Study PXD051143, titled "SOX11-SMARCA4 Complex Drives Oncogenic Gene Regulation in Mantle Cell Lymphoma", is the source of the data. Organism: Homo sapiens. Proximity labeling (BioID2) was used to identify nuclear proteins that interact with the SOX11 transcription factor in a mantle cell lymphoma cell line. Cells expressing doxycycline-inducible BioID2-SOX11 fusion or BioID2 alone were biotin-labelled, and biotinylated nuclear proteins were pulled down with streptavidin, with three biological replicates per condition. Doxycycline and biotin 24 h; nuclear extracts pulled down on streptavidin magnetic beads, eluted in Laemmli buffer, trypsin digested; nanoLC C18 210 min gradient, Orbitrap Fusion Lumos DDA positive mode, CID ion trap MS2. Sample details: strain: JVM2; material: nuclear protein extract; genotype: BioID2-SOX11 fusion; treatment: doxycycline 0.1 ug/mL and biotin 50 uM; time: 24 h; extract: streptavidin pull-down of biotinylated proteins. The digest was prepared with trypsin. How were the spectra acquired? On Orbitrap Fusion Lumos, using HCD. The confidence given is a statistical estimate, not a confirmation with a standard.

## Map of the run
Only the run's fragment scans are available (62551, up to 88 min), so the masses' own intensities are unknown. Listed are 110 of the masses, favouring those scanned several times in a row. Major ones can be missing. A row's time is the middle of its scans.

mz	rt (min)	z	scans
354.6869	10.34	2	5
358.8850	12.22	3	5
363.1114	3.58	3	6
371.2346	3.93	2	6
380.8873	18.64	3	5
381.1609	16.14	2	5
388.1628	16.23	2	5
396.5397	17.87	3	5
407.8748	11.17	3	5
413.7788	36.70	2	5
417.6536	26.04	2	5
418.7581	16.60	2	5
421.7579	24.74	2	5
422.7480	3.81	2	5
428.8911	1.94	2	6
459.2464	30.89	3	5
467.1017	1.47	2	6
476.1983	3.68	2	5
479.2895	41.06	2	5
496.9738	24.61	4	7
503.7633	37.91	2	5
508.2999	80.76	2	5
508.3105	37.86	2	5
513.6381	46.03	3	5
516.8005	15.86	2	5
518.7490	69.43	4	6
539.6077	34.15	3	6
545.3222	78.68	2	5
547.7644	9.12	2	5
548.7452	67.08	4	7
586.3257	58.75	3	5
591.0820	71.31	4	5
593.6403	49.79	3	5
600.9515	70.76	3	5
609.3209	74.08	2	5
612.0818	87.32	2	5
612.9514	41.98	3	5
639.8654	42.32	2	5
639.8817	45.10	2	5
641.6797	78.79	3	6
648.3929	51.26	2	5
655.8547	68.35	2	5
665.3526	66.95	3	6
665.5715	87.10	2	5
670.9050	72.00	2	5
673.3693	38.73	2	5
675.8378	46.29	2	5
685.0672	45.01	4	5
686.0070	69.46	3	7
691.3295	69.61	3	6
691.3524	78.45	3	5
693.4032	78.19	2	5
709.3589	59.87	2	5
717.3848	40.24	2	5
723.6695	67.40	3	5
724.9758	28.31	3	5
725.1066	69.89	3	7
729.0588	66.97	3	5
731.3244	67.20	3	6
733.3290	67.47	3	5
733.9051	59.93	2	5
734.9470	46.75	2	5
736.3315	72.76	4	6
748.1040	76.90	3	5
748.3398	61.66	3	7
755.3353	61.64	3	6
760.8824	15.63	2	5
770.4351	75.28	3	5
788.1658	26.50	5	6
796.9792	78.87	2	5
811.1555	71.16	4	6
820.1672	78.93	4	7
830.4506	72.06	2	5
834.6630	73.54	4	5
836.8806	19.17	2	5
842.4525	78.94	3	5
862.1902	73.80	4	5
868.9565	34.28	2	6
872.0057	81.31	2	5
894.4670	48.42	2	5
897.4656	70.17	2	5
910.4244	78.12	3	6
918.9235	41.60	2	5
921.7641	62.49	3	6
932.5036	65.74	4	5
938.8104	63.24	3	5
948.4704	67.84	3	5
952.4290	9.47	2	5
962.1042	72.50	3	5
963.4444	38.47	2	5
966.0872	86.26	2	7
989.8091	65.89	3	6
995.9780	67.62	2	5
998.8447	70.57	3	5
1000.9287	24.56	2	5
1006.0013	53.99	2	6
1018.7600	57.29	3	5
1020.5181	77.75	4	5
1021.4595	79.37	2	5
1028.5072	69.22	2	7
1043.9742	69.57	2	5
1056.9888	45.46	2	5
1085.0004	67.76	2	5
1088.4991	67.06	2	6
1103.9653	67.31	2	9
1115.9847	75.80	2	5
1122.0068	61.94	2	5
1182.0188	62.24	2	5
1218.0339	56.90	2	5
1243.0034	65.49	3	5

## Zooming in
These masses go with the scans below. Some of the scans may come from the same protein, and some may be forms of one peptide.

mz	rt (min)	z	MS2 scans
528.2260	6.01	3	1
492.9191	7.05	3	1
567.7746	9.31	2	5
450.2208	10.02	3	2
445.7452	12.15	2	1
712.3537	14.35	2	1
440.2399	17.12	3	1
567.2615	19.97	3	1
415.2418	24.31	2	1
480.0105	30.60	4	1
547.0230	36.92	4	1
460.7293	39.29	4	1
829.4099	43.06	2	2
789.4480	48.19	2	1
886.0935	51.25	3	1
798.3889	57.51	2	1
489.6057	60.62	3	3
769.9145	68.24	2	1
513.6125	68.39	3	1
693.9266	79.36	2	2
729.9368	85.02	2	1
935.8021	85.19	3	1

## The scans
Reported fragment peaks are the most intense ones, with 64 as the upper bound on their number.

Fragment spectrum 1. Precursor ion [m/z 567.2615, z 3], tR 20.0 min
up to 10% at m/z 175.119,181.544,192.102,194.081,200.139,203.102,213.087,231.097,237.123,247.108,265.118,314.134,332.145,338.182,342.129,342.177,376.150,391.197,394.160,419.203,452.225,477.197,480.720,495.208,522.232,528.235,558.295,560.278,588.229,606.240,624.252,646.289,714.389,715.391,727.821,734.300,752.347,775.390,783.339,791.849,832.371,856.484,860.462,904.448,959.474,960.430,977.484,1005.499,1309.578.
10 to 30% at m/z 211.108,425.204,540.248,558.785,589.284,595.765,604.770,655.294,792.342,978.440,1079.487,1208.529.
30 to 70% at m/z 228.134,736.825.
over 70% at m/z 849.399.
Peak annotations: [(175.119, "y(1)"), (338.182, "y(2)"), (452.225, "y(3)"), (589.284, "y(4)"), (752.347, "y(5)"), (849.399, "y(6)"), (425.204, "y(6)(2+)"), (978.440, "y(7)"), (1079.487, "y(8)"), (540.248, "y(8)(2+)"), (1208.529, "y(9)"), (604.770, "y(9)(2+)"), (1309.578, "y(10)"), (655.294, "y(10)(2+)"), (736.825, "y(11)(2+)"), (228.134, "b(2)"), (391.197, "b(3)"), (832.371, "y(6)-NH3"), (960.430, "y(7)-H2O"), (480.720, "y(7)-H2O(2+)"), (595.765, "y(9)-H2O(2+)"), (646.289, "y(10)-H2O(2+)"), (727.821, "y(11)-H2O(2+)"), (791.849, "y(12)-H2O(2+)"), (792.342, "y(12)-NH3(2+)"), (211.108, "b(2)-NH3"), (200.139, "a(2)"), (203.102, "int(TE-CO)"), (213.087, "int(TE-H2O)"), (231.097, "int(TE)"), (237.123, "int(YT-CO)"), (247.108, "int(YT-H2O)"), (265.118, "int(YT)"), (314.134, "int(TET-H2O)"), (332.145, "int(TET)"), (376.150, "int(YTE-H2O)"), (394.160, "int(YTE)"), (495.208, "int(YTET)")]
Peptide: VQYTETEPYHNYR (99%)
From: Zinc finger CCCH domain-containing protein 18 (ZC3H18, Q86VM9)

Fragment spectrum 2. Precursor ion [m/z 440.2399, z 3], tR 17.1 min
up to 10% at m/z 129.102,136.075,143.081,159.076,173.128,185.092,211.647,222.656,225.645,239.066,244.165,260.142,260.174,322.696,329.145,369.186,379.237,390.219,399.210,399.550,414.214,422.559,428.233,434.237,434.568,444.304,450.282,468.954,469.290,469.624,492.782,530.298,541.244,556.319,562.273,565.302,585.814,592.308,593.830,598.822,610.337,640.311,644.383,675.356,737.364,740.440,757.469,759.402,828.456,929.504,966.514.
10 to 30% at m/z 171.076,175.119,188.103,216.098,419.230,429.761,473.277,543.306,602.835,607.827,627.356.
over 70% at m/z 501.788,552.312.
Peak annotations: [(175.119, "y(1)"), (444.304, "y(3)"), (222.656, "y(3)(2+)"), (644.383, "y(5)"), (322.696, "y(5)(2+)"), (757.469, "y(6)"), (379.237, "y(6)(2+)"), (429.761, "y(7)(2+)"), (473.277, "y(8)(2+)"), (501.788, "y(9)(2+)"), (552.312, "y(10)(2+)"), (602.835, "y(11)(2+)"), (216.098, "b(2)"), (556.319, "y(4)-NH3"), (627.356, "y(5)-NH3"), (740.440, "y(6)-NH3"), (492.782, "y(9)-H2O(2+)"), (543.306, "y(10)-H2O(2+)"), (593.830, "y(11)-H2O(2+)"), (188.103, "a(2)"), (434.237, "parent-H2O(3+)"), (434.568, "parent-NH3(3+)"), (159.076, "int(TG)")]
Peptide: NTTGSTIAEIRR (99%)
From: MYND-type zinc finger-containing chromatin reader ZMYND8 (ZMYND8, Q9ULU4)

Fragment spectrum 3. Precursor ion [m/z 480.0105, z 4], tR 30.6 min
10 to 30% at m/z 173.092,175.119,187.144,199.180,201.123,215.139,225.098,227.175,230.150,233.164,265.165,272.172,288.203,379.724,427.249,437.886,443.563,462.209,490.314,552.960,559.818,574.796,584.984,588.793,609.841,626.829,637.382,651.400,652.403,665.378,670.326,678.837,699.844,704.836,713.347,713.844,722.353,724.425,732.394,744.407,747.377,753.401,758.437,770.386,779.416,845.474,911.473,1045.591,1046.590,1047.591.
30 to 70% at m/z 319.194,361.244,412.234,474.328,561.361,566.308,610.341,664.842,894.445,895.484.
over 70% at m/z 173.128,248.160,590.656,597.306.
Peak annotations: none made
Peptide: not identified

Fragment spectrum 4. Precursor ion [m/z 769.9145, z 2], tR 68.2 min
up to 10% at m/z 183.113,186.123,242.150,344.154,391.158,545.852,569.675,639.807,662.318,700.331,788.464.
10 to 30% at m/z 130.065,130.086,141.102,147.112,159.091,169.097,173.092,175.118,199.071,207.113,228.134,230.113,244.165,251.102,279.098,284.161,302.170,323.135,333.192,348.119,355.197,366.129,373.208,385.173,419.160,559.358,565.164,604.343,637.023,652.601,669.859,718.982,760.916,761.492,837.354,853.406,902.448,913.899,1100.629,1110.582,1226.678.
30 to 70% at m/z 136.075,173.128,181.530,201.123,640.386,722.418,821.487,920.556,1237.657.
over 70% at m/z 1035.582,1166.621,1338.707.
Peak annotations: [(175.118, "y(1)"), (559.358, "y(4)"), (722.418, "y(5)"), (821.487, "y(6)"), (920.556, "y(7)"), (1035.582, "y(8)"), (1166.621, "y(9)"), (1237.657, "y(10)"), (1338.707, "y(11)"), (669.859, "y(11)(2+)"), (201.123, "b(2)"), (302.170, "b(3)"), (373.208, "b(4)"), (183.113, "b(2)-H2O"), (284.161, "b(3)-H2O"), (355.197, "b(4)-H2O"), (700.331, "b(7)-H2O"), (173.128, "a(2)"), (760.916, "parent-H2O(2+)"), (173.092, "int(TA)"), (419.160, "int(TAMD)"), (136.075, "Y immonium")]
Peptide: TVTAMDVVYALK[Lactyl]R (75%)
From: Histone H4 (H4C1, P62805), if the peptide is right

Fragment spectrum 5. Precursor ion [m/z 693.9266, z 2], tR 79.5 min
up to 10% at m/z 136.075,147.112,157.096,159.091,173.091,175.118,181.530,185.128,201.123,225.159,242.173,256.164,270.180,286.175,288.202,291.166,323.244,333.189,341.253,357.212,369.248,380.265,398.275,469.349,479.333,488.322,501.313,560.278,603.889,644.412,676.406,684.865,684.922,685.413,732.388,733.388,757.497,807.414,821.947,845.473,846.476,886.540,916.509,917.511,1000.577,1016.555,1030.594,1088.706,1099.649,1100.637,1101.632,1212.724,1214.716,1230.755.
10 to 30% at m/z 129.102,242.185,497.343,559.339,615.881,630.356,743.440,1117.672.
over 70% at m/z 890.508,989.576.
Peak annotations: [(175.118, "y(1)"), (288.202, "y(2)"), (501.313, "y(4)"), (630.356, "y(5)"), (743.440, "y(6)"), (890.508, "y(7)"), (989.576, "y(8)"), (1117.672, "y(9)"), (559.339, "y(9)(2+)"), (1230.755, "y(10)"), (615.881, "y(10)(2+)"), (157.096, "b(2)"), (270.180, "b(3)"), (398.275, "b(4)"), (497.343, "b(5)"), (644.412, "b(6)"), (757.497, "b(7)"), (886.540, "b(8)"), (1000.577, "b(9)"), (1099.649, "b(10)"), (1212.724, "b(11)"), (1100.637, "y(9)-NH3"), (380.265, "b(4)-H2O"), (479.333, "b(5)-H2O"), (129.102, "a(2)"), (242.185, "a(3)"), (469.349, "a(5)"), (684.922, "parent-H2O(2+)"), (685.413, "parent-NH3(2+)"), (341.253, "int(VLK)"), (488.322, "int(LKVF)")]
Peptide: GVLKVFLENVIR (99%)
From: Histone H4 (H4C1, P62805)
Another precursor seems to contribute: TALALAIAQELGSK (2+), giving y(1) 147.112, b(2) 173.091, b(3) 286.175, y(3) 291.166, b(4) 357.212, y(7) 732.388, y(8) 845.473, y(9) 916.509

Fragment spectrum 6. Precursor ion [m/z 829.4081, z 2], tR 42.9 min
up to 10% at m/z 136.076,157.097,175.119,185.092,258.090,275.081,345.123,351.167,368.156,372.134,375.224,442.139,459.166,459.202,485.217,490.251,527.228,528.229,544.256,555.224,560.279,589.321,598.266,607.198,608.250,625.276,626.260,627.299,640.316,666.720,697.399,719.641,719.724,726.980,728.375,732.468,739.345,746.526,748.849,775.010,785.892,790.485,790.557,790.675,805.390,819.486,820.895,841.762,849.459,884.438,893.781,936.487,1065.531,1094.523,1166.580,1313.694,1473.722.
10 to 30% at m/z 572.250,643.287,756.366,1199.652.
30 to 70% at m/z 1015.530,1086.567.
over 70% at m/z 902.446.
Peak annotations: [(375.224, "y(3)"), (490.251, "y(4)"), (589.321, "y(5)"), (805.390, "y(7)"), (902.446, "y(8)"), (1015.530, "y(9)"), (1086.567, "y(10)"), (1199.652, "y(11)"), (1313.694, "y(12)"), (1473.722, "y(13)"), (785.892, "y(14)(2+)"), (185.092, "b(2)"), (345.123, "b(3)"), (459.166, "b(4)"), (572.250, "b(5)"), (643.287, "b(6)"), (756.366, "b(7)"), (884.438, "y(8)-H2O"), (442.139, "b(4)-NH3"), (555.224, "b(5)-NH3"), (625.276, "b(6)-H2O"), (626.260, "b(6)-NH3"), (739.345, "b(7)-NH3"), (157.097, "a(2)"), (544.256, "a(5)"), (728.375, "a(7)"), (820.895, "parent-NH3(2+)"), (258.090, "int(PC[Carbamidomethyl])"), (275.081, "int(C[Carbamidomethyl]N)"), (372.134, "int(PC[Carbamidomethyl]N)"), (459.202, "int(C[Carbamidomethyl]NLA)"), (485.217, "int(PC[Carbamidomethyl]NL)"), (528.229, "int(PSEVD)"), (627.299, "int(PSEVDV)")]
Peptide: SPC[Carbamidomethyl]NLAIPSEVDVEK (99%)
From: Transcription factor SPT20 homolog (SUPT20H, Q8NEM7)
Another precursor seems to contribute: TGGYLTESGYVNLQR (2+), giving y(1) 175.119, y(7) 849.459, y(8) 936.487, y(9) 1065.531, y(10) 1166.580

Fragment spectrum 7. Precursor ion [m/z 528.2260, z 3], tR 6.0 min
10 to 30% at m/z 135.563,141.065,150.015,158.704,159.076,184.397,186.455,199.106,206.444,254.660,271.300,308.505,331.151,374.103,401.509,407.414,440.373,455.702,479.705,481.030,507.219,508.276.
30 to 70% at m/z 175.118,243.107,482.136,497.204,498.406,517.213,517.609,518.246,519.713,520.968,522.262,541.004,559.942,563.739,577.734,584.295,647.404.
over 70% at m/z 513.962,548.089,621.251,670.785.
Peak annotations: [(175.118, "y(1)"), (455.702, "y(7)(2+)"), (563.739, "y(9)(2+)"), (621.251, "y(10)(2+)"), (670.785, "y(11)(2+)"), (243.107, "b(2)")]
Peptide: NQVDSETHC[Carbamidomethyl]HAER (80%)
From: DNA dC->dU-editing enzyme APOBEC-3C (APOBEC3C, Q9NRW3), if the peptide is right

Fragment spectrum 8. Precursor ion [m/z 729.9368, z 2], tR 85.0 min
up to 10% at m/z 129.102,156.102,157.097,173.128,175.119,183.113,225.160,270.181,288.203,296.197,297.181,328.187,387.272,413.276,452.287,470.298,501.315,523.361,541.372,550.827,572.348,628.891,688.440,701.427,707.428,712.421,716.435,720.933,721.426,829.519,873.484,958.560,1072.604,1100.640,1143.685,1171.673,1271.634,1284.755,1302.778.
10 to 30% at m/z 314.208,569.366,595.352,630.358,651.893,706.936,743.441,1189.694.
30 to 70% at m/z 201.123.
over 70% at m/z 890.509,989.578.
Relative to scan 5, this peptide measures about 72.02 Da heavier. Recurring here: scan 5's b(3), y(1), y(2), y(4), y(5), y(6), y(7) and y(8). Shifted by that mass: scan 5's b(4) to 470.298, b(5) to 569.366, b(6) to 716.435, b(7) to 829.519, b(8) to 958.560.
Peak annotations: [(175.119, "y(1)"), (288.203, "y(2)"), (387.272, "y(3)"), (501.315, "y(4)"), (630.358, "y(5)"), (743.441, "y(6)"), (890.509, "y(7)"), (989.578, "y(8)"), (1189.694, "y(9)"), (595.352, "y(9)(2+)"), (1302.778, "y(10)"), (651.893, "y(10)(2+)"), (701.427, "y(11)(2+)"), (157.097, "b(2)"), (270.181, "b(3)"), (470.298, "b(4)"), (569.366, "b(5)"), (716.435, "b(6)"), (829.519, "b(7)"), (958.560, "b(8)"), (1072.604, "b(9)"), (1171.673, "b(10)"), (1284.755, "b(11)"), (873.484, "y(7)-NH3"), (452.287, "b(4)-H2O"), (129.102, "a(2)"), (541.372, "a(5)"), (688.440, "a(6)"), (1143.685, "a(10)"), (720.933, "parent-H2O(2+)"), (721.426, "parent-NH3(2+)"), (314.208, "int(LK[Lactyl])"), (413.276, "int(VLK[Lactyl])")]
Peptide: GVLK[Lactyl]VFLENVIR (75%)
From: Histone H4 (H4C1, P62805), if the peptide is right

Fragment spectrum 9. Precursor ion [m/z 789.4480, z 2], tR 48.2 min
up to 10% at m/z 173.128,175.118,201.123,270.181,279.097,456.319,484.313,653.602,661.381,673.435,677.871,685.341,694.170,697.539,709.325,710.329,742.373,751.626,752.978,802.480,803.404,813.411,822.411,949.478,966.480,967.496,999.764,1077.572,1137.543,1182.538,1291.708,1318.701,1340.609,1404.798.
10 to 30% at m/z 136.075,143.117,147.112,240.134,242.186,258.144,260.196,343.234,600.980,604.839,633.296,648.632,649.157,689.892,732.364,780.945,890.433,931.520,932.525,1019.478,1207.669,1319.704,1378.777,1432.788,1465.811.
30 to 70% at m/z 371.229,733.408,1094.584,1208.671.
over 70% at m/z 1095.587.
Peak annotations: [(147.112, "y(1)"), (260.196, "y(2)"), (673.435, "y(6)"), (802.480, "y(7)"), (931.520, "y(8)"), (1094.584, "y(9)"), (1207.669, "y(10)"), (201.123, "b(2)"), (258.144, "b(3)"), (371.229, "b(4)"), (484.313, "b(5)"), (1318.701, "b(12)"), (242.186, "y(2)-H2O"), (240.134, "b(3)-H2O"), (173.128, "a(2)"), (343.234, "a(4)"), (456.319, "a(5)"), (270.181, "int(GVL)"), (136.075, "Y immonium")]
Peptide: ISGLIYEETRGVLK (99%)
From: Histone H4 (H4C1, P62805)

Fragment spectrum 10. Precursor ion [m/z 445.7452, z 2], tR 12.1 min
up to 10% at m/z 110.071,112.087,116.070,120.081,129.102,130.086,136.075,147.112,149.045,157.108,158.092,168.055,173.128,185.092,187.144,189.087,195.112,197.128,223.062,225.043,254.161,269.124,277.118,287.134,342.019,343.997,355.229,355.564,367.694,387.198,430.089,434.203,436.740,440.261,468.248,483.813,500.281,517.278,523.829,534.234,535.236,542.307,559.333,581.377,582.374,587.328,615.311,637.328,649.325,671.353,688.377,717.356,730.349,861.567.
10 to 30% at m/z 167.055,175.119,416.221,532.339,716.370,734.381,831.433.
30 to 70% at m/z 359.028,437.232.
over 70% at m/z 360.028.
Peak annotations: [(175.119, "y(1)"), (637.328, "y(5)"), (734.381, "y(6)"), (367.694, "y(6)(2+)"), (254.161, "b(2)"), (440.261, "b(4)"), (587.328, "b(5)"), (716.370, "b(6)"), (157.108, "y(1)-H2O"), (158.092, "y(1)-NH3"), (287.134, "y(2)-NH3"), (434.203, "y(3)-NH3"), (717.356, "y(6)-NH3"), (559.333, "a(5)"), (688.377, "a(6)"), (436.740, "parent-H2O(2+)"), (437.232, "parent-NH3(2+)"), (112.087, "R-NH3 immonium"), (120.081, "F immonium")]
Peptide: RPSVFER (98%)
From: Zinc finger CCCH domain-containing protein 13 (ZC3H13, Q5T200)

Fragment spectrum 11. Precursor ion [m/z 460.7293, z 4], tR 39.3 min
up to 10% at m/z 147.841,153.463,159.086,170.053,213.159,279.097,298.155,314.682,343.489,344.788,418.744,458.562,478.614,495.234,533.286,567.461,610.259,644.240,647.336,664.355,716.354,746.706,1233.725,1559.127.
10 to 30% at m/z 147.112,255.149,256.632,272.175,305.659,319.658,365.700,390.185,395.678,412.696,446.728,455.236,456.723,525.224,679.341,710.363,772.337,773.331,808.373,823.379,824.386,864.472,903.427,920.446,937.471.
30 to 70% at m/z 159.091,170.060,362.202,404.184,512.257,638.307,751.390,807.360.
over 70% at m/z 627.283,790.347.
Peak annotations: [(147.112, "y(1)"), (455.236, "y(4)"), (512.257, "y(5)"), (256.632, "y(5)(2+)"), (627.283, "y(6)"), (790.347, "y(7)"), (395.678, "y(7)(2+)"), (903.427, "y(8)"), (664.355, "b(5)"), (824.386, "b(6)"), (412.696, "b(6)(2+)"), (937.471, "b(7)"), (495.234, "y(5)-NH3"), (610.259, "y(6)-NH3"), (807.360, "b(6)-NH3"), (404.184, "b(6)-NH3(2+)"), (920.446, "b(7)-NH3"), (272.175, "a(2)"), (279.097, "int(YN[Deamidated])"), (525.224, "int(LHNC[Carbamidomethyl])"), (159.091, "W immonium")]
Peptide: WILHNC[Carbamidomethyl]IIYN[Deamidated]GGNHK (99%)
From: MYND-type zinc finger-containing chromatin reader ZMYND8 (ZMYND8, Q9ULU4)

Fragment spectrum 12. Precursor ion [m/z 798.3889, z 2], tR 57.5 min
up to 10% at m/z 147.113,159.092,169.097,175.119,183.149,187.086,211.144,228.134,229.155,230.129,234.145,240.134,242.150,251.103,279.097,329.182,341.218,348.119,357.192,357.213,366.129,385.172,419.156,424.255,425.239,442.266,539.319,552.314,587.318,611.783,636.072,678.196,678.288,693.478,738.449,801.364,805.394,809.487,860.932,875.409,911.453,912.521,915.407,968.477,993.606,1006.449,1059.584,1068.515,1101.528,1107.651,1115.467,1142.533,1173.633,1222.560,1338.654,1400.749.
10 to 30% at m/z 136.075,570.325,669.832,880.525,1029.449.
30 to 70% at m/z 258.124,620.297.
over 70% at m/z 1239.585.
Peak annotations: [(147.113, "y(1)"), (234.145, "y(2)"), (801.364, "y(6)"), (915.407, "y(7)"), (1029.449, "y(8)"), (1142.533, "y(9)"), (1239.585, "y(10)"), (620.297, "y(10)(2+)"), (1338.654, "y(11)"), (669.832, "y(11)(2+)"), (258.124, "b(2)"), (357.192, "b(3)"), (1222.560, "y(10)-NH3"), (611.783, "y(10)-NH3(2+)"), (230.129, "a(2)"), (183.149, "int(PI-CO)"), (211.144, "int(PI)"), (228.134, "int(IN)"), (424.255, "int(VPIN)"), (136.075, "Y immonium"), (159.092, "W immonium")]
Peptide: AWVPINNC[Carbamidomethyl]YLMSK (99%)
From: MYND-type zinc finger-containing chromatin reader ZMYND8 (ZMYND8, Q9ULU4)
Another precursor seems to contribute: LSEPKPIFFNLNIAAAKPTPPK (3+), giving y(3) 341.218, y(4) 442.266, y(5) 539.319, y(7) 738.449, y(8) 809.487, y(9) 880.525, b(8) 912.521, y(10) 993.606, b(9) 1059.584, y(11) 1107.651, b(10) 1173.633, b(12) 1400.749

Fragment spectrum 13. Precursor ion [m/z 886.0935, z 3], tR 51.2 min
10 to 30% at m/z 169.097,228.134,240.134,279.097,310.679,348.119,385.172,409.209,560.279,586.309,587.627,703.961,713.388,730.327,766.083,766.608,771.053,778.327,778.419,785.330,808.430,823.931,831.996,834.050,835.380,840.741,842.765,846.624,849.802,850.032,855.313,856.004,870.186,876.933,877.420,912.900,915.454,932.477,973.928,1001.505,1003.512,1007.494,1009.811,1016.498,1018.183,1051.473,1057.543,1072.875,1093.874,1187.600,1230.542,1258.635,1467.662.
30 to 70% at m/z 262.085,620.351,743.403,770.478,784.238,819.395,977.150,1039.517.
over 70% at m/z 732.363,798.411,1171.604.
Peak annotations: [(732.363, "y(7)"), (819.395, "y(8)"), (932.477, "y(9)"), (1003.512, "y(10)"), (1171.604, "y(12)"), (586.309, "y(12)(2+)"), (1258.635, "y(13)"), (1051.473, "b(9)"), (915.454, "y(9)-NH3"), (1467.662, "b(13)-H2O"), (240.134, "int(PAA)")]
Peptide: KS[Phospho]SVDLNQVSM[Oxidation]LSPAALSPASSSQR (45%); KSS[Phospho]VDLNQVSM[Oxidation]LSPAALSPASSSQR (35%)
From: Transcription factor SPT20 homolog (SUPT20H, Q8NEM7), if the peptide is right

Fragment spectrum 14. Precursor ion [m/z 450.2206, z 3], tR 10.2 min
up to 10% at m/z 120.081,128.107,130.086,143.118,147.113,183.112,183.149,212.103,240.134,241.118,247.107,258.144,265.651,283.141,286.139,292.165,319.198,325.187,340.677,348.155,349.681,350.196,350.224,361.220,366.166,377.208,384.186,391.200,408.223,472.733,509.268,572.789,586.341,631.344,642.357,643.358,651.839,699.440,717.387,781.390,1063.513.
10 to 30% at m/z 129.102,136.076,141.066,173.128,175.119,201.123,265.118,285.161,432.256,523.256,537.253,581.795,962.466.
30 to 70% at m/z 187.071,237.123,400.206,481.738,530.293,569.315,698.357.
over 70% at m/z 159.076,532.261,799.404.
Peak annotations: [(175.119, "y(1)"), (361.220, "y(2)"), (432.256, "y(3)"), (569.315, "y(4)"), (285.161, "y(4)(2+)"), (698.357, "y(5)"), (349.681, "y(5)(2+)"), (799.404, "y(6)"), (400.206, "y(6)(2+)"), (962.466, "y(7)"), (481.738, "y(7)(2+)"), (1063.513, "y(8)"), (532.261, "y(8)(2+)"), (581.795, "y(9)(2+)"), (187.071, "b(2)"), (286.139, "b(3)"), (340.677, "y(5)-H2O(2+)"), (781.390, "y(6)-H2O"), (391.200, "y(6)-H2O(2+)"), (472.733, "y(7)-H2O(2+)"), (523.256, "y(8)-H2O(2+)"), (572.789, "y(9)-H2O(2+)"), (159.076, "a(2)"), (258.144, "a(3)"), (173.128, "int(VT-CO)"), (183.112, "int(VT-H2O)"), (201.123, "int(VT)"), (237.123, "int(TY-CO)"), (247.107, "int(TY-H2O)"), (265.118, "int(TY)"), (348.155, "int(TYT-H2O)"), (366.166, "int(TYT)"), (136.076, "Y immonium")]
Peptide: DAVTYTEHAK[Carboxymethyl]R (75%)
From: Histone H4 (H4C1, P62805), if the peptide is right

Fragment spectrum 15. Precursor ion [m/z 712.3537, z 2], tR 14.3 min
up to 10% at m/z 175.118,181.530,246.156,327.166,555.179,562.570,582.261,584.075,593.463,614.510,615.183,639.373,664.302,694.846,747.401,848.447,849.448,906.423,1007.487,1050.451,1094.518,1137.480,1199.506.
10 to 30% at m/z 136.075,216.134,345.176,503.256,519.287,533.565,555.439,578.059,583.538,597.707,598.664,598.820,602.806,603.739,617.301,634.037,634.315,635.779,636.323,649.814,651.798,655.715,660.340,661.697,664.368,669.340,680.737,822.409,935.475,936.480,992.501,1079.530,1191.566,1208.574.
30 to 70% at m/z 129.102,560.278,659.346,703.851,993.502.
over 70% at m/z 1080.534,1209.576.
Peak annotations: [(175.118, "y(1)"), (519.287, "y(5)"), (634.315, "y(6)"), (747.401, "y(7)"), (848.447, "y(8)"), (935.475, "y(9)"), (992.501, "y(10)"), (1079.530, "y(11)"), (1208.574, "y(12)"), (216.134, "b(2)"), (345.176, "b(3)"), (327.166, "b(3)-H2O"), (936.480, "y(9) M+1")]
Peptide: SKESGSTLDLSGSR (99%)
From: MYND-type zinc finger-containing chromatin reader ZMYND8 (ZMYND8, Q9ULU4)

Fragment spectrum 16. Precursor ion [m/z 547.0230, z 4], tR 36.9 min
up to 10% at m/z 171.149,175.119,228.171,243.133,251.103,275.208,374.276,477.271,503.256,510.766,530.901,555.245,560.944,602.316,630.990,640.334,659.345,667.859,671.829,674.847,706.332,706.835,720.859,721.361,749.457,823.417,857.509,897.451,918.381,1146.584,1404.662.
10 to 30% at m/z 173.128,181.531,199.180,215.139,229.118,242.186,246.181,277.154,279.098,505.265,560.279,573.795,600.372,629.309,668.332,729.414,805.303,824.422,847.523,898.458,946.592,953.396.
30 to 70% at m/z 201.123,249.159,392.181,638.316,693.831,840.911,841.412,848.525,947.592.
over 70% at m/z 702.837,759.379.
Peak annotations: [(275.208, "y(2)"), (374.276, "y(3)"), (600.372, "y(5)"), (729.414, "y(6)"), (857.509, "y(7)"), (1146.584, "y(9)"), (573.795, "y(9)(2+)"), (638.316, "y(10)(2+)"), (1404.662, "y(11)"), (702.837, "y(11)(2+)"), (759.379, "y(12)(2+)"), (840.911, "y(13)(2+)"), (560.944, "y(13)(3+)"), (897.451, "y(14)(2+)"), (277.154, "b(2)"), (392.181, "b(3)"), (505.265, "b(4)"), (668.332, "b(5)"), (629.309, "y(10)-H2O(2+)"), (693.831, "y(11)-H2O(2+)"), (249.159, "a(2)"), (477.271, "a(4)"), (640.334, "a(5)"), (201.123, "int(DL-CO)"), (215.139, "int(IE-CO)"), (228.171, "int(VK)"), (229.118, "int(DL)"), (243.133, "int(IE)"), (251.103, "int(YD-CO)"), (279.098, "int(YD)"), (555.245, "int(YDLY)"), (841.412, "y(13)(2+) M+1")]
Peptide: LYDLYIEEC[Carbamidomethyl]EKEPEVKK (99%)
From: Transcription factor SPT20 homolog (SUPT20H, Q8NEM7)

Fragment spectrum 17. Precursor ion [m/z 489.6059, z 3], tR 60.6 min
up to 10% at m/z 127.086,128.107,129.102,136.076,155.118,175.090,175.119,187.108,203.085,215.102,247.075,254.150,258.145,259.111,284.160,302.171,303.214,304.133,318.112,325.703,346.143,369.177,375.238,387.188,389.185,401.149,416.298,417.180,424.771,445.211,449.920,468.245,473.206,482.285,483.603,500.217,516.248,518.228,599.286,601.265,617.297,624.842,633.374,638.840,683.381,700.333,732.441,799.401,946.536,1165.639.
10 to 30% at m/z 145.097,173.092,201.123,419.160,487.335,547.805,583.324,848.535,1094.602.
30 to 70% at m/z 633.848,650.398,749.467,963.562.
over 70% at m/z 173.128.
Peak annotations: [(175.119, "y(1)"), (303.214, "y(2)"), (416.298, "y(3)"), (487.335, "y(4)"), (650.398, "y(5)"), (325.703, "y(5)(2+)"), (749.467, "y(6)"), (375.238, "y(6)(2+)"), (848.535, "y(7)"), (424.771, "y(7)(2+)"), (963.562, "y(8)"), (482.285, "y(8)(2+)"), (1094.602, "y(9)"), (547.805, "y(9)(2+)"), (1165.639, "y(10)"), (583.324, "y(10)(2+)"), (633.848, "y(11)(2+)"), (683.381, "y(12)(2+)"), (201.123, "b(2)"), (302.171, "b(3)"), (633.374, "y(5)-NH3"), (732.441, "y(6)-NH3"), (946.536, "y(8)-NH3"), (624.842, "y(11)-H2O(2+)"), (284.160, "b(3)-H2O"), (601.265, "b(6)-H2O"), (700.333, "b(7)-H2O"), (799.401, "b(8)-H2O"), (173.128, "a(2)"), (483.603, "parent-H2O(3+)"), (145.097, "int(TA-CO)"), (173.092, "int(TA)"), (175.090, "int(AM-CO)"), (187.108, "int(DV-CO)"), (203.085, "int(AM)"), (215.102, "int(DV)"), (247.075, "int(MD)"), (304.133, "int(TAM)"), (318.112, "int(AMD)"), (346.143, "int(MDV)"), (417.180, "int(AMDV)"), (419.160, "int(TAMD)"), (445.211, "int(MDVV)"), (136.076, "Y immonium")]
Peptide: TVTAMDVVYALKR (99%)
From: Histone H4 (H4C1, P62805)

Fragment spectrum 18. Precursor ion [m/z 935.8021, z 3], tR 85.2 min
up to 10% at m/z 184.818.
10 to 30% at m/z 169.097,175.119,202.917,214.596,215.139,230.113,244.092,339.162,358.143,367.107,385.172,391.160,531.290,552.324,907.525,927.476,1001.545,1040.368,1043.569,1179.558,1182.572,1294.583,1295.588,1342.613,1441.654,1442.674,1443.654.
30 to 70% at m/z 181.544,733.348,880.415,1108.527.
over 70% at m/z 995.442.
Peak annotations: [(175.119, "y(1)"), (531.290, "y(4)"), (733.348, "y(6)"), (880.415, "y(7)"), (995.442, "y(8)"), (1108.527, "y(9)"), (1179.558, "y(10)"), (1294.583, "y(11)"), (1441.654, "y(12)"), (907.525, "b(9)"), (215.139, "int(TL)"), (230.113, "int(GAT)"), (244.092, "int(EN)"), (391.160, "int(DQF)")]
Peptide: IPVIENLGATLDQFDAIDFSDNEIR (90%)
From: U2 small nuclear ribonucleoprotein A' (SNRPA1, P09661)

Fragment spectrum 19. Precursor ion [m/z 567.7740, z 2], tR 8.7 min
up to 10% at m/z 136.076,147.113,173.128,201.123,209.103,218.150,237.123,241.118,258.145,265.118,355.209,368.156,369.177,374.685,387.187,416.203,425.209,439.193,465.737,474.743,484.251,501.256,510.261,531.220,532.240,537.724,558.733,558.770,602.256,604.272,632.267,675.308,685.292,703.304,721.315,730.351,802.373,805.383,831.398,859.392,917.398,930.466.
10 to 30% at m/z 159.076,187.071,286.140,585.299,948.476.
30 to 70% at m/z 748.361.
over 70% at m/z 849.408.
Peak annotations: [(147.113, "y(1)"), (218.150, "y(2)"), (355.209, "y(3)"), (484.251, "y(4)"), (585.299, "y(5)"), (748.361, "y(6)"), (374.685, "y(6)(2+)"), (849.408, "y(7)"), (425.209, "y(7)(2+)"), (948.476, "y(8)"), (474.743, "y(8)(2+)"), (510.261, "y(9)(2+)"), (187.071, "b(2)"), (286.140, "b(3)"), (387.187, "b(4)"), (917.398, "b(8)"), (201.123, "y(2)-NH3"), (730.351, "y(6)-H2O"), (831.398, "y(7)-H2O"), (416.203, "y(7)-H2O(2+)"), (930.466, "y(8)-H2O"), (465.737, "y(8)-H2O(2+)"), (501.256, "y(9)-H2O(2+)"), (369.177, "b(4)-H2O"), (532.240, "b(5)-H2O"), (159.076, "a(2)"), (258.145, "a(3)"), (558.770, "parent-H2O(2+)"), (209.103, "int(HA)"), (237.123, "int(TY-CO)"), (265.118, "int(TY)"), (368.156, "int(TEH)"), (439.193, "int(TEHA)"), (531.220, "int(YTEH)"), (136.076, "Y immonium")]
Peptide: DAVTYTEHAK (99%)
From: Histone H4 (H4C1, P62805)

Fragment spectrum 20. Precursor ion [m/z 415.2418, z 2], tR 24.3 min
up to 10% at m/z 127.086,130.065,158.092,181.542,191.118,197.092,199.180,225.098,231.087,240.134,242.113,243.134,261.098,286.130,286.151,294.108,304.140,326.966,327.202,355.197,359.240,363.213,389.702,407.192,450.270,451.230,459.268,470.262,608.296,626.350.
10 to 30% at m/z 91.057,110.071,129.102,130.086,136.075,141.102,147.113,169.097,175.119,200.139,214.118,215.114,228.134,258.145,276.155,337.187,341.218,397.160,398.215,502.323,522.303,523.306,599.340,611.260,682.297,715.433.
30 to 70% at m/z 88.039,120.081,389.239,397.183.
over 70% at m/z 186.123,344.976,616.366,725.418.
Peak annotations: [(147.113, "y(1)"), (276.155, "y(2)"), (389.239, "y(3)"), (502.323, "y(4)"), (616.366, "y(5)"), (715.433, "y(6)"), (214.118, "b(2)"), (129.102, "y(1)-H2O"), (130.086, "y(1)-NH3"), (258.145, "y(2)-H2O"), (599.340, "y(5)-NH3"), (197.092, "b(2)-NH3"), (186.123, "a(2)"), (327.202, "int(VNL)"), (341.218, "int(NLL)"), (470.262, "int(NLLE)")]
Peptide: NVNLLEK (99%)
From: Transcription factor SPT20 homolog (SUPT20H, Q8NEM7) (or a close relative)

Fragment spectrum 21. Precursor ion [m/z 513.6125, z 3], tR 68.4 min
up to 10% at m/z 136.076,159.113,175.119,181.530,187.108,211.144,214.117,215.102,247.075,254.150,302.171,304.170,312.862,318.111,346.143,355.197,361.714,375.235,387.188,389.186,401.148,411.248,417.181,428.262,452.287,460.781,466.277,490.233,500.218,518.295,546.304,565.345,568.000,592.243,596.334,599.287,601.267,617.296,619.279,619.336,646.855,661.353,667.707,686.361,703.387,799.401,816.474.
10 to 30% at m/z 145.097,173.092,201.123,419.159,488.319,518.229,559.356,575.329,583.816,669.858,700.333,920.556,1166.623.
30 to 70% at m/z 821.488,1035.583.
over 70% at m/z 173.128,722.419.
Compared with scan 17, this peptide measures about 72.02 Da heavier. Recurring here: that scan's b(2), b(3) and y(1). Moved by the same mass, divided by the ion's charge: that scan's y(2) to 375.235, y(3) to 488.319, y(4) to 559.356, y(5) to 722.419, y(5)(2+) to 361.714.
Peak annotations: [(175.119, "y(1)"), (375.235, "y(2)"), (488.319, "y(3)"), (559.356, "y(4)"), (722.419, "y(5)"), (361.714, "y(5)(2+)"), (821.488, "y(6)"), (411.248, "y(6)(2+)"), (920.556, "y(7)"), (460.781, "y(7)(2+)"), (1035.583, "y(8)"), (518.295, "y(8)(2+)"), (1166.623, "y(9)"), (583.816, "y(9)(2+)"), (619.336, "y(10)(2+)"), (669.858, "y(11)(2+)"), (201.123, "b(2)"), (302.171, "b(3)"), (619.279, "b(6)"), (355.197, "b(4)-H2O"), (601.267, "b(6)-H2O"), (700.333, "b(7)-H2O"), (799.401, "b(8)-H2O"), (173.128, "a(2)"), (145.097, "int(TA-CO)"), (173.092, "int(TA)"), (187.108, "int(DV-CO)"), (215.102, "int(DV)"), (247.075, "int(MD)"), (318.111, "int(AMD)"), (346.143, "int(MDV)"), (417.181, "int(AMDV)"), (419.159, "int(TAMD)"), (136.076, "Y immonium")]
Peptide: TVTAMDVVYALK[Lactyl]R (55%)
From: Histone H4 (H4C1, P62805), if the peptide is right

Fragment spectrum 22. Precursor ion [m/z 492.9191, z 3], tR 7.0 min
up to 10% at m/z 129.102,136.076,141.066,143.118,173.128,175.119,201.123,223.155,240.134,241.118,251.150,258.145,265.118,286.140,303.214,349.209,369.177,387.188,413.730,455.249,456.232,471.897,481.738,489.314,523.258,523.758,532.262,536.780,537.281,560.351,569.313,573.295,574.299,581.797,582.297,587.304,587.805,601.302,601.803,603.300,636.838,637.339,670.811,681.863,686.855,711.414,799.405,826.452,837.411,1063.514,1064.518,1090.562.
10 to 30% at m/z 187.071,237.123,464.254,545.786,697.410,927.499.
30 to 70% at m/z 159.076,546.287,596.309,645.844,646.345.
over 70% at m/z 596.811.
Compared with scan 19, this peptide measures about 342.20 Da heavier. The peaks in common include that scan's b(2), b(3) and b(4). Moved by the same mass: scan 19's y(1) to 489.314 (y(3) here), y(2) to 560.351 (y(4) here), y(3) to 697.410 (y(5) here), y(4) to 826.452 (y(6) here), y(5) to 927.499 (y(7) here).
Peak annotations: [(303.214, "y(2)"), (489.314, "y(3)"), (560.351, "y(4)"), (697.410, "y(5)"), (349.209, "y(5)(2+)"), (826.452, "y(6)"), (413.730, "y(6)(2+)"), (927.499, "y(7)"), (464.254, "y(7)(2+)"), (1090.562, "y(8)"), (545.786, "y(8)(2+)"), (596.309, "y(9)(2+)"), (645.844, "y(10)(2+)"), (187.071, "b(2)"), (286.140, "b(3)"), (387.188, "b(4)"), (129.102, "y(1)-H2O"), (455.249, "y(7)-H2O(2+)"), (536.780, "y(8)-H2O(2+)"), (587.304, "y(9)-H2O(2+)"), (636.838, "y(10)-H2O(2+)"), (369.177, "b(4)-H2O"), (159.076, "a(2)"), (258.145, "a(3)"), (173.128, "int(VT-CO)"), (201.123, "int(VT)"), (237.123, "int(TY-CO)"), (265.118, "int(TY)"), (136.076, "Y immonium"), (537.281, "y(8)-H2O(2+) M+1"), (546.287, "y(8)(2+) M+1"), (587.805, "y(9)-H2O(2+) M+1")]
Peptide: DAVTYTEHAK[Carboxymethyl]RK (75%)
From: Histone H4 (H4C1, P62805), if the peptide is right

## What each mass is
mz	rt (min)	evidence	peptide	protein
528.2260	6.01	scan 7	NQVDSETHC[Carbamidomethyl]HAER (uncertain)	APOBEC3C, if the peptide is right
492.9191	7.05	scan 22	DAVTYTEHAK[Carboxymethyl]RK (uncertain)	H4C1, if the peptide is right
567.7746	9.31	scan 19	DAVTYTEHAK	H4C1
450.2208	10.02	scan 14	DAVTYTEHAK[Carboxymethyl]R (uncertain)	H4C1, if the peptide is right
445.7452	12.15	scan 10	RPSVFER	ZC3H13
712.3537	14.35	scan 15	SKESGSTLDLSGSR	ZMYND8
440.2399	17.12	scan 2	NTTGSTIAEIRR	ZMYND8
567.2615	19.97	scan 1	VQYTETEPYHNYR	ZC3H18
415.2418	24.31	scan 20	NVNLLEK	SUPT20H (or a close relative)
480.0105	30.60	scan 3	unknown	-
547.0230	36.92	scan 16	LYDLYIEEC[Carbamidomethyl]EKEPEVKK	SUPT20H
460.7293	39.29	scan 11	WILHNC[Carbamidomethyl]IIYN[Deamidated]GGNHK	ZMYND8
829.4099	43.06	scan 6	SPC[Carbamidomethyl]NLAIPSEVDVEK	SUPT20H
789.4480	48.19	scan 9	ISGLIYEETRGVLK	H4C1
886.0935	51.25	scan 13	KS[Phospho]SVDLNQVSM[Oxidation]LSPAALSPASSSQR (only a guess)	SUPT20H, if the peptide is right
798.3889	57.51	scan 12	AWVPINNC[Carbamidomethyl]YLMSK	ZMYND8
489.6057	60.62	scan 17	TVTAMDVVYALKR	H4C1
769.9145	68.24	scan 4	TVTAMDVVYALK[Lactyl]R (uncertain)	H4C1, if the peptide is right
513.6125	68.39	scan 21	TVTAMDVVYALK[Lactyl]R (uncertain)	H4C1, if the peptide is right
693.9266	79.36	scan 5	GVLKVFLENVIR	H4C1
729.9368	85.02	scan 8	GVLK[Lactyl]VFLENVIR (uncertain)	H4C1, if the peptide is right
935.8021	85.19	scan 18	IPVIENLGATLDQFDAIDFSDNEIR	SNRPA1

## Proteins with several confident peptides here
- Scans 2, 11, 12 and 15: 4 peptides of MYND-type zinc finger-containing chromatin reader ZMYND8 (ZMYND8, Q9ULU4). These scans cover residues 219-233, 314-326, 951-962 and 1114-1127 of its 1186 residues.
- Scans 5, 9, 17 and 19: 4 peptides of Histone H4 (H4C1, P62805). These scans cover residues 47-78 and 81-93 of its 103 residues. Scans 4, 8, 14, 21 and 22 may belong here too.
- Scans 6, 16 and 20: 3 peptides of Transcription factor SPT20 homolog (SUPT20H, Q8NEM7). These scans cover residues 40-56, 60-66 and 296-310 of its 779 residues. 1 of the peptides could also come from a close relative. Scan 13 may belong here too.